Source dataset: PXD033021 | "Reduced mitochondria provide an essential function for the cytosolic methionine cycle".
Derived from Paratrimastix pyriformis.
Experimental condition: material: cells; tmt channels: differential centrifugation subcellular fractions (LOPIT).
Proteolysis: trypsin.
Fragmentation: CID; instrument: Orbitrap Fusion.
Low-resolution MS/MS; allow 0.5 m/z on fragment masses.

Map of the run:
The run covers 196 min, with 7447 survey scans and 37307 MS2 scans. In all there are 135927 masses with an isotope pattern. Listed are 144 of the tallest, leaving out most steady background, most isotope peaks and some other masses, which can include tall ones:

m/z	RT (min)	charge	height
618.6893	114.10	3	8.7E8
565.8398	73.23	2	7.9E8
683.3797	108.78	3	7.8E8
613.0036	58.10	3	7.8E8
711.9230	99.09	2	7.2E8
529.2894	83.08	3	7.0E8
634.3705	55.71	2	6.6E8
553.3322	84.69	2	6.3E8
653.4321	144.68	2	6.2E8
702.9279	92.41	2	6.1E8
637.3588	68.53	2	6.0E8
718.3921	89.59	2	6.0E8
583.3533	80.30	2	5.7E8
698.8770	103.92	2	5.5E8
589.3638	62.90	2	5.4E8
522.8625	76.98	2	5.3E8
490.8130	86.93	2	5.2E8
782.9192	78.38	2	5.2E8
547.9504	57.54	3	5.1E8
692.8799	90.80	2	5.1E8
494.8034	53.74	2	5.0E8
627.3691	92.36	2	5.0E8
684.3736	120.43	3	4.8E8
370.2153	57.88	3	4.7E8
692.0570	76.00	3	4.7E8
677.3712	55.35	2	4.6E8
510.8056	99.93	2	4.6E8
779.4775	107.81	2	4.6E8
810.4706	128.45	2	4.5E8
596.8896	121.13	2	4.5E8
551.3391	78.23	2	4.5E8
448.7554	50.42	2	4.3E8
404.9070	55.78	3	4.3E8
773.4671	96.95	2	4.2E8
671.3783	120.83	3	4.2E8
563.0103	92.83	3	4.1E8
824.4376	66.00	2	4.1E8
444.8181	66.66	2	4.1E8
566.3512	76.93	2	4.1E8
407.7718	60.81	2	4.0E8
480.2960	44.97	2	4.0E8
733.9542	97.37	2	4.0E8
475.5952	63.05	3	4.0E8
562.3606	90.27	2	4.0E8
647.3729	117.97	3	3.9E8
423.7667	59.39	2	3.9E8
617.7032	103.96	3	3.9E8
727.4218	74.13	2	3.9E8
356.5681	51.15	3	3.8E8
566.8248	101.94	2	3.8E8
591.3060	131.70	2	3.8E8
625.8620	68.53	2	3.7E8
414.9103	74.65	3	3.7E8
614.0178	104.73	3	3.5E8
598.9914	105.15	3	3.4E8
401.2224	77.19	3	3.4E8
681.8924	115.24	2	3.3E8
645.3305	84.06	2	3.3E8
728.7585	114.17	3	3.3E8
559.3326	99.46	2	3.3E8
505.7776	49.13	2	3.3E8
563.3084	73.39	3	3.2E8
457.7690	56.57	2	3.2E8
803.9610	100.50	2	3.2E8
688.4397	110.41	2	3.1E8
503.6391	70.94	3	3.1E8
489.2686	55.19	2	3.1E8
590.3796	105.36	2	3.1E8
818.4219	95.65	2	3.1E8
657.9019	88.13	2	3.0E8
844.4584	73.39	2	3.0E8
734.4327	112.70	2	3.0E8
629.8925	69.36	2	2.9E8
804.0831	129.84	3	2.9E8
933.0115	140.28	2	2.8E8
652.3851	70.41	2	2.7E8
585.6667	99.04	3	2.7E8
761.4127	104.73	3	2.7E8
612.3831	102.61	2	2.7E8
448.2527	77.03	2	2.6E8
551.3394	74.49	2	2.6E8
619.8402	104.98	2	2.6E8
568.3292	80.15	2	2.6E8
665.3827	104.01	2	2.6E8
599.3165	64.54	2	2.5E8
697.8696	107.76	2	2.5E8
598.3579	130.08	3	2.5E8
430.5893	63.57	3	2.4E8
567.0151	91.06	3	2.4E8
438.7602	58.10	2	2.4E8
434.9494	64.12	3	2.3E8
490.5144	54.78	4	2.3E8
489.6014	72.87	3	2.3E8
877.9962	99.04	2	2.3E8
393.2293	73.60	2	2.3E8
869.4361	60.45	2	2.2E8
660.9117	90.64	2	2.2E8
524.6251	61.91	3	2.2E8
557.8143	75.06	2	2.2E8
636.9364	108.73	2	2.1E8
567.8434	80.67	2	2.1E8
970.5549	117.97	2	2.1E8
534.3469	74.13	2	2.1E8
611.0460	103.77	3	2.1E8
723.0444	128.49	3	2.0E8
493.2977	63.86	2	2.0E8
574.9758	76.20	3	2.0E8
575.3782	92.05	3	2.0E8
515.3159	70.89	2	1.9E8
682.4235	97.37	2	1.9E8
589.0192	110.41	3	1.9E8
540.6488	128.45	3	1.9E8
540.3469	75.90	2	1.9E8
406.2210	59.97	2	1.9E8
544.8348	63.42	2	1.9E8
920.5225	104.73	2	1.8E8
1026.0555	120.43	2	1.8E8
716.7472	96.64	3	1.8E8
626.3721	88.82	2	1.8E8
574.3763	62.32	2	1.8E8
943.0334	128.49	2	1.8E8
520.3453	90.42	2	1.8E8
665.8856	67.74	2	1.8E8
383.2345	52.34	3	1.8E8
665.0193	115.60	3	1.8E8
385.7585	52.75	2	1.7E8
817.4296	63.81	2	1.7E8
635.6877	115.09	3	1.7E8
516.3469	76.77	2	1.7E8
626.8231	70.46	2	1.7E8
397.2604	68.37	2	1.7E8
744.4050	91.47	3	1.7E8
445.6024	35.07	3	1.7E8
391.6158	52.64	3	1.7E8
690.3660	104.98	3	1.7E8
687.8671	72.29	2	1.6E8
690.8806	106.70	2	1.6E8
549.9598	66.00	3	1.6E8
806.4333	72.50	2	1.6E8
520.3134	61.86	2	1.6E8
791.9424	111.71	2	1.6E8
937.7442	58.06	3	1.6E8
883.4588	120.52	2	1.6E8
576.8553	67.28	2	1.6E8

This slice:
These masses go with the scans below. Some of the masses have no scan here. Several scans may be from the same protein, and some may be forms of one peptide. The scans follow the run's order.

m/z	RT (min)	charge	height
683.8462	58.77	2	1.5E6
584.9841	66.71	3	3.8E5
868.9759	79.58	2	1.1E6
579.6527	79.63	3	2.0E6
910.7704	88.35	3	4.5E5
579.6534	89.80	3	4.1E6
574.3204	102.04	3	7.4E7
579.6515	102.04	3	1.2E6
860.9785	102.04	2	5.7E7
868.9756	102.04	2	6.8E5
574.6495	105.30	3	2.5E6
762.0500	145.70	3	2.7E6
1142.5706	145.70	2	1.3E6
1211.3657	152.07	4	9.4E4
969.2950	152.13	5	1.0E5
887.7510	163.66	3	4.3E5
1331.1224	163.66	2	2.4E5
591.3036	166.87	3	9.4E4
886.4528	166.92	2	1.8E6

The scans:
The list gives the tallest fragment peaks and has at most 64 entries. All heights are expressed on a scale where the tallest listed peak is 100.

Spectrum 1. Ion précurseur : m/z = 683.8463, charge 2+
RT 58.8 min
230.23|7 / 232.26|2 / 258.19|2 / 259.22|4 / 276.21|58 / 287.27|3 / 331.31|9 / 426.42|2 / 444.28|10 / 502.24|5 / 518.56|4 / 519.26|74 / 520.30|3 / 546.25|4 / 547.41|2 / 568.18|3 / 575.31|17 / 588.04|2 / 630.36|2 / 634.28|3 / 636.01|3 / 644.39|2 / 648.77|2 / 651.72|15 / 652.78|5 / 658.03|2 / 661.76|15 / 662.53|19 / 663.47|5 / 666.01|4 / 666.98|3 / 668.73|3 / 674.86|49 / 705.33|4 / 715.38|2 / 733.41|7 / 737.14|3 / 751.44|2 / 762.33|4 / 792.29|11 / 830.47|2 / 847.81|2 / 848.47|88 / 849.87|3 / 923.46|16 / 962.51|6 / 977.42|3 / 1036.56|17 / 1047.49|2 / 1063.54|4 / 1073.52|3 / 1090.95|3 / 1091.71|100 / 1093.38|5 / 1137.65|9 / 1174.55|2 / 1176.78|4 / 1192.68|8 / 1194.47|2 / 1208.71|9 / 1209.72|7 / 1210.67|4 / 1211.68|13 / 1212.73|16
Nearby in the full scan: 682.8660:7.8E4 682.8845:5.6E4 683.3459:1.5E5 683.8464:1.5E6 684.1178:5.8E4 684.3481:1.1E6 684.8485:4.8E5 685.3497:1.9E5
Peptide candidates:
1. [TMT6plex]-TLMSADNETR (confidence 0.99)
Source protein: Eukaryotic translation initiation factor 5A (PAPYR_5314, A0ABQ8UHU4)
What each peak is: b8+ at 1091.71, b6+ at 848.47, y4+ at 519.26, y2+ at 276.21, precursor-H2O++ at 674.86, b4+ at 662.53, y9+ at 1036.56, b3+ at 575.31, y8+ at 923.46, y7+ at 792.29, b2+ at 444.28, b1+ at 331.31, b9+ at 1192.68, b5+ at 733.41, b7+ at 962.51, b4+ isotope at 663.47, y4-NH3+ at 502.24, y2-NH3+ at 259.22, a8+ at 1063.54, y6+ at 705.33, b8-H2O+ at 1073.52, y4+ isotope at 520.30, b9-H2O+ at 1174.55, b6-H2O+ at 830.47, b2-H2O+ at 426.42, b5-H2O+ at 715.38, y2-H2O+ at 258.19, b4-H2O+ at 644.39

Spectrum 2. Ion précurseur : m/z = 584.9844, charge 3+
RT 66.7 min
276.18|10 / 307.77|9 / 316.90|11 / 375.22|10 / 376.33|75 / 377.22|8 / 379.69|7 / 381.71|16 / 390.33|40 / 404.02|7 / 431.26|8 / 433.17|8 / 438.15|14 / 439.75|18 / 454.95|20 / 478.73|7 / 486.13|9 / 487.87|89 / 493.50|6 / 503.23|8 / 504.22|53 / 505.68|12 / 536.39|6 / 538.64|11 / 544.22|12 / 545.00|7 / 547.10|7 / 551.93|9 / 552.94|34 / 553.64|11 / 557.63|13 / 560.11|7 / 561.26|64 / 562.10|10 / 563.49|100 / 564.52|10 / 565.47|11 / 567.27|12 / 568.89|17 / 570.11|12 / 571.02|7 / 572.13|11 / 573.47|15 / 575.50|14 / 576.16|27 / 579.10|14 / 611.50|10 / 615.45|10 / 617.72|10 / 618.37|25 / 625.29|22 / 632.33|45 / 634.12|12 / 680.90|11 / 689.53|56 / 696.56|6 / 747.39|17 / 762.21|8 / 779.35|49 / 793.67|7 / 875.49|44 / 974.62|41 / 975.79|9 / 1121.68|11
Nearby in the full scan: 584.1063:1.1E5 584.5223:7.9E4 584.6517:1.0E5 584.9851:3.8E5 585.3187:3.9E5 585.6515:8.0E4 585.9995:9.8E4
Peptide candidates:
1. [TMT6plex]-AM[Oxidation]GIEQVM[Oxidation]QQK[TMT6plex] (confidence 0.99)
Source protein: Eukaryotic translation initiation factor 5A (PAPYR_5314, A0ABQ8UHU4)
What each peak is: b7++ at 487.87, y1+ at 376.33, b8++ at 561.26, b10++ at 689.53, y2+ at 504.22, y4+ at 779.35, y3+ at 632.33, b6+ at 875.49, b7+ at 974.62, y4++ at 390.33, b4+ at 618.37, b9++ or y8++ at 625.29, y5++ at 439.75, b5+ at 747.39, b6++ at 438.15, precursor-H2O+++ at 579.10, y3++ at 316.90, b8+ at 1121.68, y3-NH3+ at 615.45, b7+ isotope at 975.79, y1+ isotope at 377.22, b7-H2O++ at 478.73

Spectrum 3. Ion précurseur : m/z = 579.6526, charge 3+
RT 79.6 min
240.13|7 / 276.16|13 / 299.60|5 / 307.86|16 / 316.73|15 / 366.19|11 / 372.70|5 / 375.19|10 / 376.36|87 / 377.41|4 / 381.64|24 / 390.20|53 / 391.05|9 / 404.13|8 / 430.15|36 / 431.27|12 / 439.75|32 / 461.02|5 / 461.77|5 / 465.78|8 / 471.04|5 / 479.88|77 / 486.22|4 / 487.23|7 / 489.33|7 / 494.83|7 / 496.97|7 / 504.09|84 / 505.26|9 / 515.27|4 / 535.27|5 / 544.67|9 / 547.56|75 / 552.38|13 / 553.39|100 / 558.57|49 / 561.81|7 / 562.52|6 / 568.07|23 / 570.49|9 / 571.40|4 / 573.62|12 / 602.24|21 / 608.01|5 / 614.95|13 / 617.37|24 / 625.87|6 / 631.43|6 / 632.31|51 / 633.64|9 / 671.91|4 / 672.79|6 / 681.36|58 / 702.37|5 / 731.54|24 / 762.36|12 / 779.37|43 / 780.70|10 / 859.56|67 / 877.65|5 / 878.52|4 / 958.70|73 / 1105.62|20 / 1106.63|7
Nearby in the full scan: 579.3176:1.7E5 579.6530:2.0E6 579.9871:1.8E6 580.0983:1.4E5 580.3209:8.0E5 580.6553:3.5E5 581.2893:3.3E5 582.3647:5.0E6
Relative to scan 2, the neutral mass is about 16.00 Da lighter. Recurring here: that scan's y1+, y3+, y3++, y4+, y4++ and y5++. Shifted by that mass, divided by the ion's charge: that scan's b4+ to 602.24, b5+ to 731.54, b6+ to 859.56, b6++ to 430.15, b7+ to 958.70.
Peptide candidates:
1. [TMT6plex]-AMGIEQVM[Oxidation]QQK[TMT6plex] (confidence 0.99)
Source protein: Eukaryotic translation initiation factor 5A (PAPYR_5314, A0ABQ8UHU4)
What each peak is: b8++ at 553.39, y1+ at 376.36, y6++ at 504.09, b7++ at 479.88, b7+ at 958.70, b6+ at 859.56, b10++ at 681.36, y4++ at 390.20, y3+ at 632.31, y4+ at 779.37, b6++ at 430.15, y5++ at 439.75, b9++ at 617.37, b5+ at 731.54, b4+ at 602.24, b8+ at 1105.62, y3++ at 316.73, y4-NH3+ at 762.36, b5++ at 366.19, b8+ isotope at 1106.63, b3+ at 489.33, y1+ isotope at 377.41

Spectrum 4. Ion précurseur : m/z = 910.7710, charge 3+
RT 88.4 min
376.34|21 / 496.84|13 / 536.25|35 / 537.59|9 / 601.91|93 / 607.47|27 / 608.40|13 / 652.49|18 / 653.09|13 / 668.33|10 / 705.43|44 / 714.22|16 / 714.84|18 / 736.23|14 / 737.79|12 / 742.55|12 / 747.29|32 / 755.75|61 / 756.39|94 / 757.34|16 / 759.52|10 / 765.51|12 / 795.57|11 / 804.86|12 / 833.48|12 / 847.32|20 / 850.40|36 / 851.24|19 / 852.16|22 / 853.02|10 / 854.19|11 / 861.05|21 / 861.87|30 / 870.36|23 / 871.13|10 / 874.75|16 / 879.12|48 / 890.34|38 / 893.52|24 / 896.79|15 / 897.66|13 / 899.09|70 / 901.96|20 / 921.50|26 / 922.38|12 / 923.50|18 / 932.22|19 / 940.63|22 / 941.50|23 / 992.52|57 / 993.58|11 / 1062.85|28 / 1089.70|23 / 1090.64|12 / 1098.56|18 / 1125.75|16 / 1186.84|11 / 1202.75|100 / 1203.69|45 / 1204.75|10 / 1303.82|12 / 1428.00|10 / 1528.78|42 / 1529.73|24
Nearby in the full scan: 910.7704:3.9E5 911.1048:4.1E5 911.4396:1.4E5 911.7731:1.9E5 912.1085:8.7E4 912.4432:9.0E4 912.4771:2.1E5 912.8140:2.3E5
Peptide candidates:
1. [TMT6plex]-EFDSGSADSSNTTPIAANEAC[Carbamidomethyl]K[TMT6plex] (confidence 0.99)
Source protein: Eukaryotic translation initiation factor 5A (PAPYR_5314, A0ABQ8UHU4)
What each peak is: y9+ at 1202.75, y9++ at 601.91, b13-H2O++ at 755.75, y7+ at 992.52, y9+ isotope at 1203.69, b12-H2O++ at 705.43, b13+ at 1528.78, y5+ at 850.40, y2+ at 536.25, b5-H2O+ at 747.29, b19++ at 1062.85, y3+ at 607.47, y6+ at 921.50, b13+ isotope at 1529.73, b15++ at 870.36, b15-H2O++ at 861.05, y1+ at 376.34, y14++ at 847.32, y5+ isotope at 851.24, b7+ at 923.50, y10++ at 652.49, b12++ at 714.22, y4+ at 736.23, y7++ at 496.84, y3+ isotope at 608.40, y10+ at 1303.82, y6+ isotope at 922.38, y5-NH3+ at 833.48, y21++ at 1186.84, y7+ isotope at 993.58

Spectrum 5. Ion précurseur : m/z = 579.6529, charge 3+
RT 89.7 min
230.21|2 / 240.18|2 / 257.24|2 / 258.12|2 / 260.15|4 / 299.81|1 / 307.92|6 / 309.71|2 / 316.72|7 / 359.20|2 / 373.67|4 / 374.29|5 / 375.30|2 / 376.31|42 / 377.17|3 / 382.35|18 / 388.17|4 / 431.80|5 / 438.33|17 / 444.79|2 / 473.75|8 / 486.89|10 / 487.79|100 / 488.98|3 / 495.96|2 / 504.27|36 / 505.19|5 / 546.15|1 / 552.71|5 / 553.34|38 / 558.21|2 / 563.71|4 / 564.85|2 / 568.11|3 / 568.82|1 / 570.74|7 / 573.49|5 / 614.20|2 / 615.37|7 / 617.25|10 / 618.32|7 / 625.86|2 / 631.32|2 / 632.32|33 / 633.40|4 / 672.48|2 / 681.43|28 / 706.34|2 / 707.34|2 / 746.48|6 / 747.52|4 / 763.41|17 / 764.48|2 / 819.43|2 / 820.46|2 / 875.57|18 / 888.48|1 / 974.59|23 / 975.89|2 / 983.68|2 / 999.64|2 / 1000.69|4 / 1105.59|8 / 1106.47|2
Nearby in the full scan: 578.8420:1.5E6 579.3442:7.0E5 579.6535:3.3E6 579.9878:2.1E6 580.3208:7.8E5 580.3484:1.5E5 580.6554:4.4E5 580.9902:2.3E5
The same precursor as scan 3, but 10 min later. A modification may sit on another residue here, which would move the fragments between the two sites. Shared peaks include that scan's b8+, b8++, b10++, y1+, y3+ and y3++.
Peptide candidates:
1. [TMT6plex]-AM[Oxidation]GIEQVMQQK[TMT6plex] (confidence 0.99)
Source protein: Eukaryotic translation initiation factor 5A (PAPYR_5314, A0ABQ8UHU4)
What each peak is: b7++ at 487.79, y1+ at 376.31, b8++ at 553.34, y2+ at 504.27, y3+ at 632.32, b10++ at 681.43, b7+ at 974.59, y4++ at 382.35, b6+ at 875.57, y4+ at 763.41, b6++ at 438.33, b9++ or y8++ at 617.25, b8+ at 1105.59, y3-NH3+ at 615.37, y3++ at 316.72, y4-NH3+ at 746.48, b5++ at 374.29, y5++ at 431.80, y3+ isotope at 633.40, y1+ isotope at 377.17, y4+ isotope at 764.48, b8+ isotope at 1106.47

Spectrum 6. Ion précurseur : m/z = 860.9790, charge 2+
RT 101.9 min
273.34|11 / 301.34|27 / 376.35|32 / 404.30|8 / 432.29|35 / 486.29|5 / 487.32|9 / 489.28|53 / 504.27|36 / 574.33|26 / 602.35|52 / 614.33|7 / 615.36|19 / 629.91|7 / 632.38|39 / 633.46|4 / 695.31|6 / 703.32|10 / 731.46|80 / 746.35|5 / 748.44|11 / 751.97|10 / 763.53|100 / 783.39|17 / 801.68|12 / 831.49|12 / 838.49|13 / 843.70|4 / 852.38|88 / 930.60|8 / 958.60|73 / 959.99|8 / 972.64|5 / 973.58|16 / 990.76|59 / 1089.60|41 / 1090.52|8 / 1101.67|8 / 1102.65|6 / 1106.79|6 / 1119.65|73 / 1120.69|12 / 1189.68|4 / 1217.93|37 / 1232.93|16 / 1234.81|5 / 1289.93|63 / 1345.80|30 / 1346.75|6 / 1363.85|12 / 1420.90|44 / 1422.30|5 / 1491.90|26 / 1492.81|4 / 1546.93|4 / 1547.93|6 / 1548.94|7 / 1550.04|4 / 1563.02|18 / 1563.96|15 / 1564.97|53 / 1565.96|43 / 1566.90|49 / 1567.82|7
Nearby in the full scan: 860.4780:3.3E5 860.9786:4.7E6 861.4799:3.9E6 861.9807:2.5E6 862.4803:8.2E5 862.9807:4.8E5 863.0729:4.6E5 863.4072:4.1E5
Compared with scan 3, this peptide measures about 15.99 Da lighter. Shared peaks include scan 3's b3+, b4+, b5+, b7+, y1+ and y3+. Moved by the same mass: scan 3's b8+ to 1089.60, y4+ to 763.53.
Peptide candidates:
1. [TMT6plex]-AMGIEQVMQQK[TMT6plex] (confidence 0.99)
Source protein: Eukaryotic translation initiation factor 5A (PAPYR_5314, A0ABQ8UHU4)
What each peak is: y4+ at 763.53, precursor-H2O++ at 852.38, b5+ at 731.46, y7+ at 1119.65, b7+ at 958.60, y9+ at 1289.93, y6+ at 990.76, b3+ at 489.28, b4+ at 602.35, y10+ at 1420.90, b8+ at 1089.60, y3+ at 632.38, b9+ at 1217.93, y2+ at 504.27, b2+ at 432.29, y1+ at 376.35, b10+ at 1345.80, b1+ at 301.34, a4+ at 574.33, y3-NH3+ at 615.36, y6-NH3+ at 973.58, y8+ at 1232.93, a6+ at 831.49, y7+ isotope at 1120.69, a1+ at 273.34, y2-NH3+ at 487.32, a2+ at 404.30, a7+ at 930.60, y7-H2O+ at 1101.67, b8+ isotope at 1090.52, y3-H2O+ at 614.33, b10+ isotope at 1346.75, y4-NH3+ at 746.35, y6-H2O+ at 972.64, y2-H2O+ at 486.29, y3+ isotope at 633.46, a9+ at 1189.68

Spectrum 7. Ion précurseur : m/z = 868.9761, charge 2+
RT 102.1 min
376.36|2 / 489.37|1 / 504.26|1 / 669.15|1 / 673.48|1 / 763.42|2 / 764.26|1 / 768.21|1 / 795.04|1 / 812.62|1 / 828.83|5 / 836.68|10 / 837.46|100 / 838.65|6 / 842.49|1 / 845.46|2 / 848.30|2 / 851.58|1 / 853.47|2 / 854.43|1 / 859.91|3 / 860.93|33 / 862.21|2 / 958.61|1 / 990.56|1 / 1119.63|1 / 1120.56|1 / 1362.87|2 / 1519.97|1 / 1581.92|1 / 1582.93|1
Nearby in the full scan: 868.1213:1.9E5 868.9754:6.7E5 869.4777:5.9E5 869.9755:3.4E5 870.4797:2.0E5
Peptide candidates:
1. [TMT6plex]-AM[Oxidation]GIEQVMQQK[TMT6plex] (confidence 0.95)
Source protein: Eukaryotic translation initiation factor 5A (PAPYR_5314, A0ABQ8UHU4)
What each peak is: precursor-NH3++ at 860.93, precursor-H2O++ at 859.91, y5+ at 862.21, y5-NH3+ at 845.46, y4+ at 763.42

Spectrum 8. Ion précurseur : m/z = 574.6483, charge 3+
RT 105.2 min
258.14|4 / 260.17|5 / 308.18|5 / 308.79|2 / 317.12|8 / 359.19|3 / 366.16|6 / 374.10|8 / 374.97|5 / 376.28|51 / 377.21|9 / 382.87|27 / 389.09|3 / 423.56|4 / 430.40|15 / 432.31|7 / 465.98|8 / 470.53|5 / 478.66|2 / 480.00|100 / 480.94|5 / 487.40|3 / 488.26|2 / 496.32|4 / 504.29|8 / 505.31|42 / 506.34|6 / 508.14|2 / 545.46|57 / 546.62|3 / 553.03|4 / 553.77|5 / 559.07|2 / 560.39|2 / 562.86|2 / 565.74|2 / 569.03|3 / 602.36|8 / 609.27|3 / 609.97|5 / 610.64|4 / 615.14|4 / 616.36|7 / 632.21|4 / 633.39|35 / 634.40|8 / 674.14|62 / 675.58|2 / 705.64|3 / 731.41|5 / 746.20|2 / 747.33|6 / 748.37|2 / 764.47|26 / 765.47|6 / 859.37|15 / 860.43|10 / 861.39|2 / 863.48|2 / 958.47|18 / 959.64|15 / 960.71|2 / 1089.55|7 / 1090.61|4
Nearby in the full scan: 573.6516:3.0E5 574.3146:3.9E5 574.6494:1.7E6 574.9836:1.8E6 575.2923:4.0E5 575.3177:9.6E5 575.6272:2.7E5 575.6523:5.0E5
Compared with scan 6, the neutral mass is about 0.98 Da heavier. Shared peaks include scan 6's b4+, b5+, b7+, b8+ and y1+.
Peptide candidates:
1. [TMT6plex]-AMGIEQVMQQ[Deamidated]K[TMT6plex] (confidence 0.98)
Source protein: Eukaryotic translation initiation factor 5A (PAPYR_5314, A0ABQ8UHU4)
What each peak is: b7++ at 480.00, b10++ at 674.14, b8++ at 545.46, y1+ at 376.28, y2+ at 505.31, y3+ at 633.39, y4++ at 382.87, y4+ at 764.47, b7+ at 958.47, b6+ at 859.37, b6++ at 430.40, b6+ isotope at 860.43, y1+ isotope at 377.21, y3++ at 317.12, y3+ isotope at 634.40, b4+ at 602.36, y3-NH3+ at 616.36, b8+ at 1089.55, y2+ isotope at 506.34, y4+ isotope at 765.47, b5++ at 366.16, b5+ at 731.41, y6++ at 496.32, b8+ isotope at 1090.61, y5+ at 863.48

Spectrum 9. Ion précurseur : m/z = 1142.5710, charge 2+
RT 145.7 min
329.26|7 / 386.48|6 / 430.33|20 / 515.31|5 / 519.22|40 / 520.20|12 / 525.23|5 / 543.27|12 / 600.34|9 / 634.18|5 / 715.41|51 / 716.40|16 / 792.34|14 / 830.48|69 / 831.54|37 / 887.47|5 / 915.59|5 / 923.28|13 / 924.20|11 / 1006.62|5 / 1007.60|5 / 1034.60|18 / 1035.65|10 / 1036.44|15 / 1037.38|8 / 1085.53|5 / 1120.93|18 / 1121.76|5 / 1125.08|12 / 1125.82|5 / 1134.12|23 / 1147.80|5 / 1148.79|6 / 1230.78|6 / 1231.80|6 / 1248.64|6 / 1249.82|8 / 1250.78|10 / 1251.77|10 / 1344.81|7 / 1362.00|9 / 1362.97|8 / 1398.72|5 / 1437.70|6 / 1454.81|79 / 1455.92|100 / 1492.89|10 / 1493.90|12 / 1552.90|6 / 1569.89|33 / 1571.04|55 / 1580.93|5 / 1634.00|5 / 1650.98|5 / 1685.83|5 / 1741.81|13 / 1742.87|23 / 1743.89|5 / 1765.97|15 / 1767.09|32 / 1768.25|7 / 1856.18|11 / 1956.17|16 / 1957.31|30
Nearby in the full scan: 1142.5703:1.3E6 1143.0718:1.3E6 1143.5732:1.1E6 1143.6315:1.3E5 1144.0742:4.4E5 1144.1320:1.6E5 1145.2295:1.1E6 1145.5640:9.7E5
Relative to scan 1, the neutral mass is about 917.45 Da heavier. Recurring here: that scan's y4+, y7+, y8+ and y9+. Shifted by that mass: scan 1's b1+ to 1248.64 (b10+ here), b3+ to 1492.89 (b12+ here), b5+ to 1650.98 (b14+ here), b6+ to 1765.97 (b15+ here).
Peptide candidates:
1. [TMT6plex]-VTIGDDGFLTLMSADNETR (confidence 0.99)
Source protein: Eukaryotic translation initiation factor 5A (PAPYR_5314, A0ABQ8UHU4)
What each peak is: y13+ at 1454.81, b6+ at 830.48, b5+ at 715.41, y4+ at 519.22, b6+ isotope at 831.54, y14+ at 1569.89, b2+ at 430.33, b8+ at 1034.60, b5+ isotope at 716.40, b15+ at 1765.97, y9+ at 1036.44, y7+ at 792.34, y8+ at 923.28, y16+ at 1741.81, y4+ isotope at 520.20, b3+ at 543.27, b8+ isotope at 1035.65, y11+ at 1250.78, b12+ at 1492.89, b4+ at 600.34, y9+ isotope at 1037.38, b1+ at 329.26, b11-NH3+ at 1344.81, b10+ at 1248.64, b10-H2O+ at 1230.78, y13-NH3+ at 1437.70, b10-H2O+ isotope at 1231.80, b7+ at 887.47, a8+ at 1006.62, b9+ at 1147.80, y5+ at 634.18, b14+ at 1650.98, a3+ at 515.31

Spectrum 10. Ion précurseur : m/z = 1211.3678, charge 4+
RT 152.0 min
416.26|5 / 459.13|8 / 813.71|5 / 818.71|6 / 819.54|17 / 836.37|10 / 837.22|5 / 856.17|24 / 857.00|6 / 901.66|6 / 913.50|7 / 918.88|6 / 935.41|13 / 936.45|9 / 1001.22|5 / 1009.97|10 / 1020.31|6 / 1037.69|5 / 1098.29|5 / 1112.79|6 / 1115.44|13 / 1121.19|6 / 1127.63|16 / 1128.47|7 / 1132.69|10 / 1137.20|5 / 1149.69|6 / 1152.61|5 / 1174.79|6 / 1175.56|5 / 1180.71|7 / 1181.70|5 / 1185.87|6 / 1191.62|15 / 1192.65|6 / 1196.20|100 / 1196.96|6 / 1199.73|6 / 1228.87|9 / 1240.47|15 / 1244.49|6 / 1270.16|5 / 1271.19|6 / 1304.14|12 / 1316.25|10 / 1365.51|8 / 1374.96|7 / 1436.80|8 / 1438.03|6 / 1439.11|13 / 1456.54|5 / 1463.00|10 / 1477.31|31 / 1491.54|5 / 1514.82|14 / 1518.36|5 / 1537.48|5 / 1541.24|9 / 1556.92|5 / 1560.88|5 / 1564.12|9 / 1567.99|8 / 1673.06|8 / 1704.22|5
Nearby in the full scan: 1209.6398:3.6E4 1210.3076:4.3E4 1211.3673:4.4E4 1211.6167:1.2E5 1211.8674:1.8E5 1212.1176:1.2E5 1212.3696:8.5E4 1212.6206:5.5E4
Peptide candidates:
1. [TMT6plex]-NDYTLVTIGDDGFLTLM[Oxidation]SADNETREDLK[TMT6plex]LPEGELADQIR (confidence 0.90)
Source protein: Eukaryotic translation initiation factor 5A (PAPYR_5314, A0ABQ8UHU4)
What each peak is: y13++ at 856.17, y10+ at 1127.63, y11+ at 1240.47, b6+ at 935.41, b5+ at 836.37, b22++ at 1316.25, b6+ isotope at 936.45, b2+ at 459.13, y10+ isotope at 1128.47, y14++ at 913.50, b8+ at 1149.69, b19++ at 1137.20, b5+ isotope at 837.22, y3+ at 416.26

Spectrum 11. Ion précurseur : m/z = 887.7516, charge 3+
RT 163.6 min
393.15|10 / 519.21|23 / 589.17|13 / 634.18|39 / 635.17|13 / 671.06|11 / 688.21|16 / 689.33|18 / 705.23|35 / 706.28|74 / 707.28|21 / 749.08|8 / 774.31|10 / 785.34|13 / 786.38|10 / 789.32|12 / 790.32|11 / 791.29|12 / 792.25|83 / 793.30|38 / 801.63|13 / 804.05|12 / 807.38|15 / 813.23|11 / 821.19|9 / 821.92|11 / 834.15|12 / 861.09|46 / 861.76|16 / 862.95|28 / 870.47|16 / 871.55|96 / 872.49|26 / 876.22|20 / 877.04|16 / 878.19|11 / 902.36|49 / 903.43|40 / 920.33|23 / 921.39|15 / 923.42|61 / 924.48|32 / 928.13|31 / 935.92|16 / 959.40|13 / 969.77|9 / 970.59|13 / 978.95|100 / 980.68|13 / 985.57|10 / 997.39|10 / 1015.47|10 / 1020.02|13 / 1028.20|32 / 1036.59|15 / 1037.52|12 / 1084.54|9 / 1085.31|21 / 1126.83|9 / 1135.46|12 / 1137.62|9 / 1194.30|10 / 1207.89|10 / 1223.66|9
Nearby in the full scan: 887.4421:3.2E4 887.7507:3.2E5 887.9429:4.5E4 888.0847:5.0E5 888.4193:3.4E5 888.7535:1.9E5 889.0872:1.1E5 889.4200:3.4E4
Against scan 9, the neutral mass is about 377.11 Da heavier. The peaks in common include that scan's y4+, y5+, y7+ and y8+. Moved by the same mass: that scan's b2+ to 807.38 (b7+ here), b3+ to 920.33 (b8+ here).
Peptide candidates:
1. NDYTLVTIGDDGFLTLMSADNETR (confidence 0.99)
Source protein: Eukaryotic translation initiation factor 5A (PAPYR_5314, A0ABQ8UHU4)
What each peak is: b18++ or y18++ at 978.95, y16++ at 871.55, y7+ at 792.25, b6+ or b13++ at 706.28, y8+ at 923.42, b8-H2O+ at 902.36, b16-H2O++ at 861.09, y5+ at 634.18, y7+ isotope at 793.30, y6+ at 705.23, y19++ at 1028.20, y8+ isotope at 924.48, y17++ at 928.13, y4+ at 519.21, b8+ at 920.33, b17++ at 935.92, b6-H2O+ or y6-NH3+ at 688.21, b7+ at 807.38, b8+ isotope at 921.39, b5-H2O+ at 589.17, b9-H2O+ at 959.40, y14++ at 785.34, y5+ isotope at 635.17, y21++ at 1135.46, b7-H2O+ at 789.32, b15++ at 813.23, b3+ at 393.15, y20++ at 1084.54

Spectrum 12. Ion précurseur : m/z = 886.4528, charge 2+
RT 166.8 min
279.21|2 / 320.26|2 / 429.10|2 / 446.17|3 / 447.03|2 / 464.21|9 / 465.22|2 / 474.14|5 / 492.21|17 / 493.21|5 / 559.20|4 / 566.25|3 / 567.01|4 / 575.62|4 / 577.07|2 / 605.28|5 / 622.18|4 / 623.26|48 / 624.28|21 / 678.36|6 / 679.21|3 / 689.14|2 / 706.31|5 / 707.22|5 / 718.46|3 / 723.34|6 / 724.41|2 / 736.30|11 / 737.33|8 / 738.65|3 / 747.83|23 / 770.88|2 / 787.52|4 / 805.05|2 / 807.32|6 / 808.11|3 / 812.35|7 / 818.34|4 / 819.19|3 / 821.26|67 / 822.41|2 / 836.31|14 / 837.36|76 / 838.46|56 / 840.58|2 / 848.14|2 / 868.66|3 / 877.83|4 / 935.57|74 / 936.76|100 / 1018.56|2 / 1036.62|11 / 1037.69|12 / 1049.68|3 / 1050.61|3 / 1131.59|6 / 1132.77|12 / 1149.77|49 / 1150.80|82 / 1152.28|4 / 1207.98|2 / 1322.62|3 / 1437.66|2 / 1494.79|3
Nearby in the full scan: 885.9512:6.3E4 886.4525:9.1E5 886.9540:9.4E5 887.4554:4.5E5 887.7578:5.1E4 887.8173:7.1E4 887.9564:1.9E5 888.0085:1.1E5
Relative to scan 10, this peptide measures about 3070.55 Da lighter. Recurring here: that scan's b5+, b6+ and b8+.
Peptide candidates:
1. [TMT6plex]-NDYTLVTIGDDGFL (confidence 0.99)
Source protein: Eukaryotic translation initiation factor 5A (PAPYR_5314, A0ABQ8UHU4)
What each peak is: y9+ at 936.76, y11+ at 1150.80, y8+ at 837.36, b6+ at 935.57, b8+ at 1149.77, y6+ at 623.26, y6+ isotope at 624.28, b5+ at 836.31, b8-NH3+ or y11-H2O+ at 1132.77, y7+ at 736.30, b7+ at 1036.62, b8-H2O+ at 1131.59, b4+ at 723.34, b4-NH3+ at 706.31, b3+ at 622.18, b5-H2O+ at 818.34, y5+ at 566.25, y7-H2O+ at 718.46, y10+ at 1049.68, b7-H2O+ at 1018.56, y2+ at 279.21, b4+ isotope at 724.41

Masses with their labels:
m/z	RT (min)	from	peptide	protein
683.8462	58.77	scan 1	[TMT6plex]-TLMSADNETR	Eukaryotic translation initiation factor 5A (A0ABQ8UHU4)
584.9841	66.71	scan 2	[TMT6plex]-AM[Oxidation]GIEQVM[Oxidation]QQK[TMT6plex]	Eukaryotic translation initiation factor 5A (A0ABQ8UHU4)
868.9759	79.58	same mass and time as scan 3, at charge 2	[TMT6plex]-AMGIEQVM[Oxidation]QQK[TMT6plex]	Eukaryotic translation initiation factor 5A (A0ABQ8UHU4)
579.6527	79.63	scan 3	[TMT6plex]-AMGIEQVM[Oxidation]QQK[TMT6plex]	Eukaryotic translation initiation factor 5A (A0ABQ8UHU4)
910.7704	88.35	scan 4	[TMT6plex]-EFDSGSADSSNTTPIAANEAC[Carbamidomethyl]K[TMT6plex]	Eukaryotic translation initiation factor 5A (A0ABQ8UHU4)
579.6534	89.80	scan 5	[TMT6plex]-AM[Oxidation]GIEQVMQQK[TMT6plex]	Eukaryotic translation initiation factor 5A (A0ABQ8UHU4)
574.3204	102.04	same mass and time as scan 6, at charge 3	[TMT6plex]-AMGIEQVMQQK[TMT6plex]	Eukaryotic translation initiation factor 5A (A0ABQ8UHU4)
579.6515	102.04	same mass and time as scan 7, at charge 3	[TMT6plex]-AM[Oxidation]GIEQVMQQK[TMT6plex]	Eukaryotic translation initiation factor 5A (A0ABQ8UHU4)
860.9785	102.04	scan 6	[TMT6plex]-AMGIEQVMQQK[TMT6plex]	Eukaryotic translation initiation factor 5A (A0ABQ8UHU4)
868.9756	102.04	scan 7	[TMT6plex]-AM[Oxidation]GIEQVMQQK[TMT6plex]	Eukaryotic translation initiation factor 5A (A0ABQ8UHU4)
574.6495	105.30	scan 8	[TMT6plex]-AMGIEQVMQQ[Deamidated]K[TMT6plex]	Eukaryotic translation initiation factor 5A (A0ABQ8UHU4)
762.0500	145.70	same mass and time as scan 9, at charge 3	[TMT6plex]-VTIGDDGFLTLMSADNETR	Eukaryotic translation initiation factor 5A (A0ABQ8UHU4)
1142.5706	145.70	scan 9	[TMT6plex]-VTIGDDGFLTLMSADNETR	Eukaryotic translation initiation factor 5A (A0ABQ8UHU4)
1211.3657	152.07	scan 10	[TMT6plex]-NDYTLVTIGDDGFLTLM[Oxidation]SADNETREDLK[TMT6plex]LPEGELADQIR	Eukaryotic translation initiation factor 5A (A0ABQ8UHU4)
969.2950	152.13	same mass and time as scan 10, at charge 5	[TMT6plex]-NDYTLVTIGDDGFLTLM[Oxidation]SADNETREDLK[TMT6plex]LPEGELADQIR	Eukaryotic translation initiation factor 5A (A0ABQ8UHU4)
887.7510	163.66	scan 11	NDYTLVTIGDDGFLTLMSADNETR	Eukaryotic translation initiation factor 5A (A0ABQ8UHU4)
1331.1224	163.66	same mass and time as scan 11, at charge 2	NDYTLVTIGDDGFLTLMSADNETR	Eukaryotic translation initiation factor 5A (A0ABQ8UHU4)
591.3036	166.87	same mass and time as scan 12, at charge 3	[TMT6plex]-NDYTLVTIGDDGFL	Eukaryotic translation initiation factor 5A (A0ABQ8UHU4)
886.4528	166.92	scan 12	[TMT6plex]-NDYTLVTIGDDGFL	Eukaryotic translation initiation factor 5A (A0ABQ8UHU4)

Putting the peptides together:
- Scans 1, 2, 3, 4, 5, 6, 7, 8, 9, 10, 11 and 12: 7 peptides of Eukaryotic translation initiation factor 5A (PAPYR_5314, A0ABQ8UHU4). These scans cover residues 8-29, 90-128 and 148-158 of its 161 residues.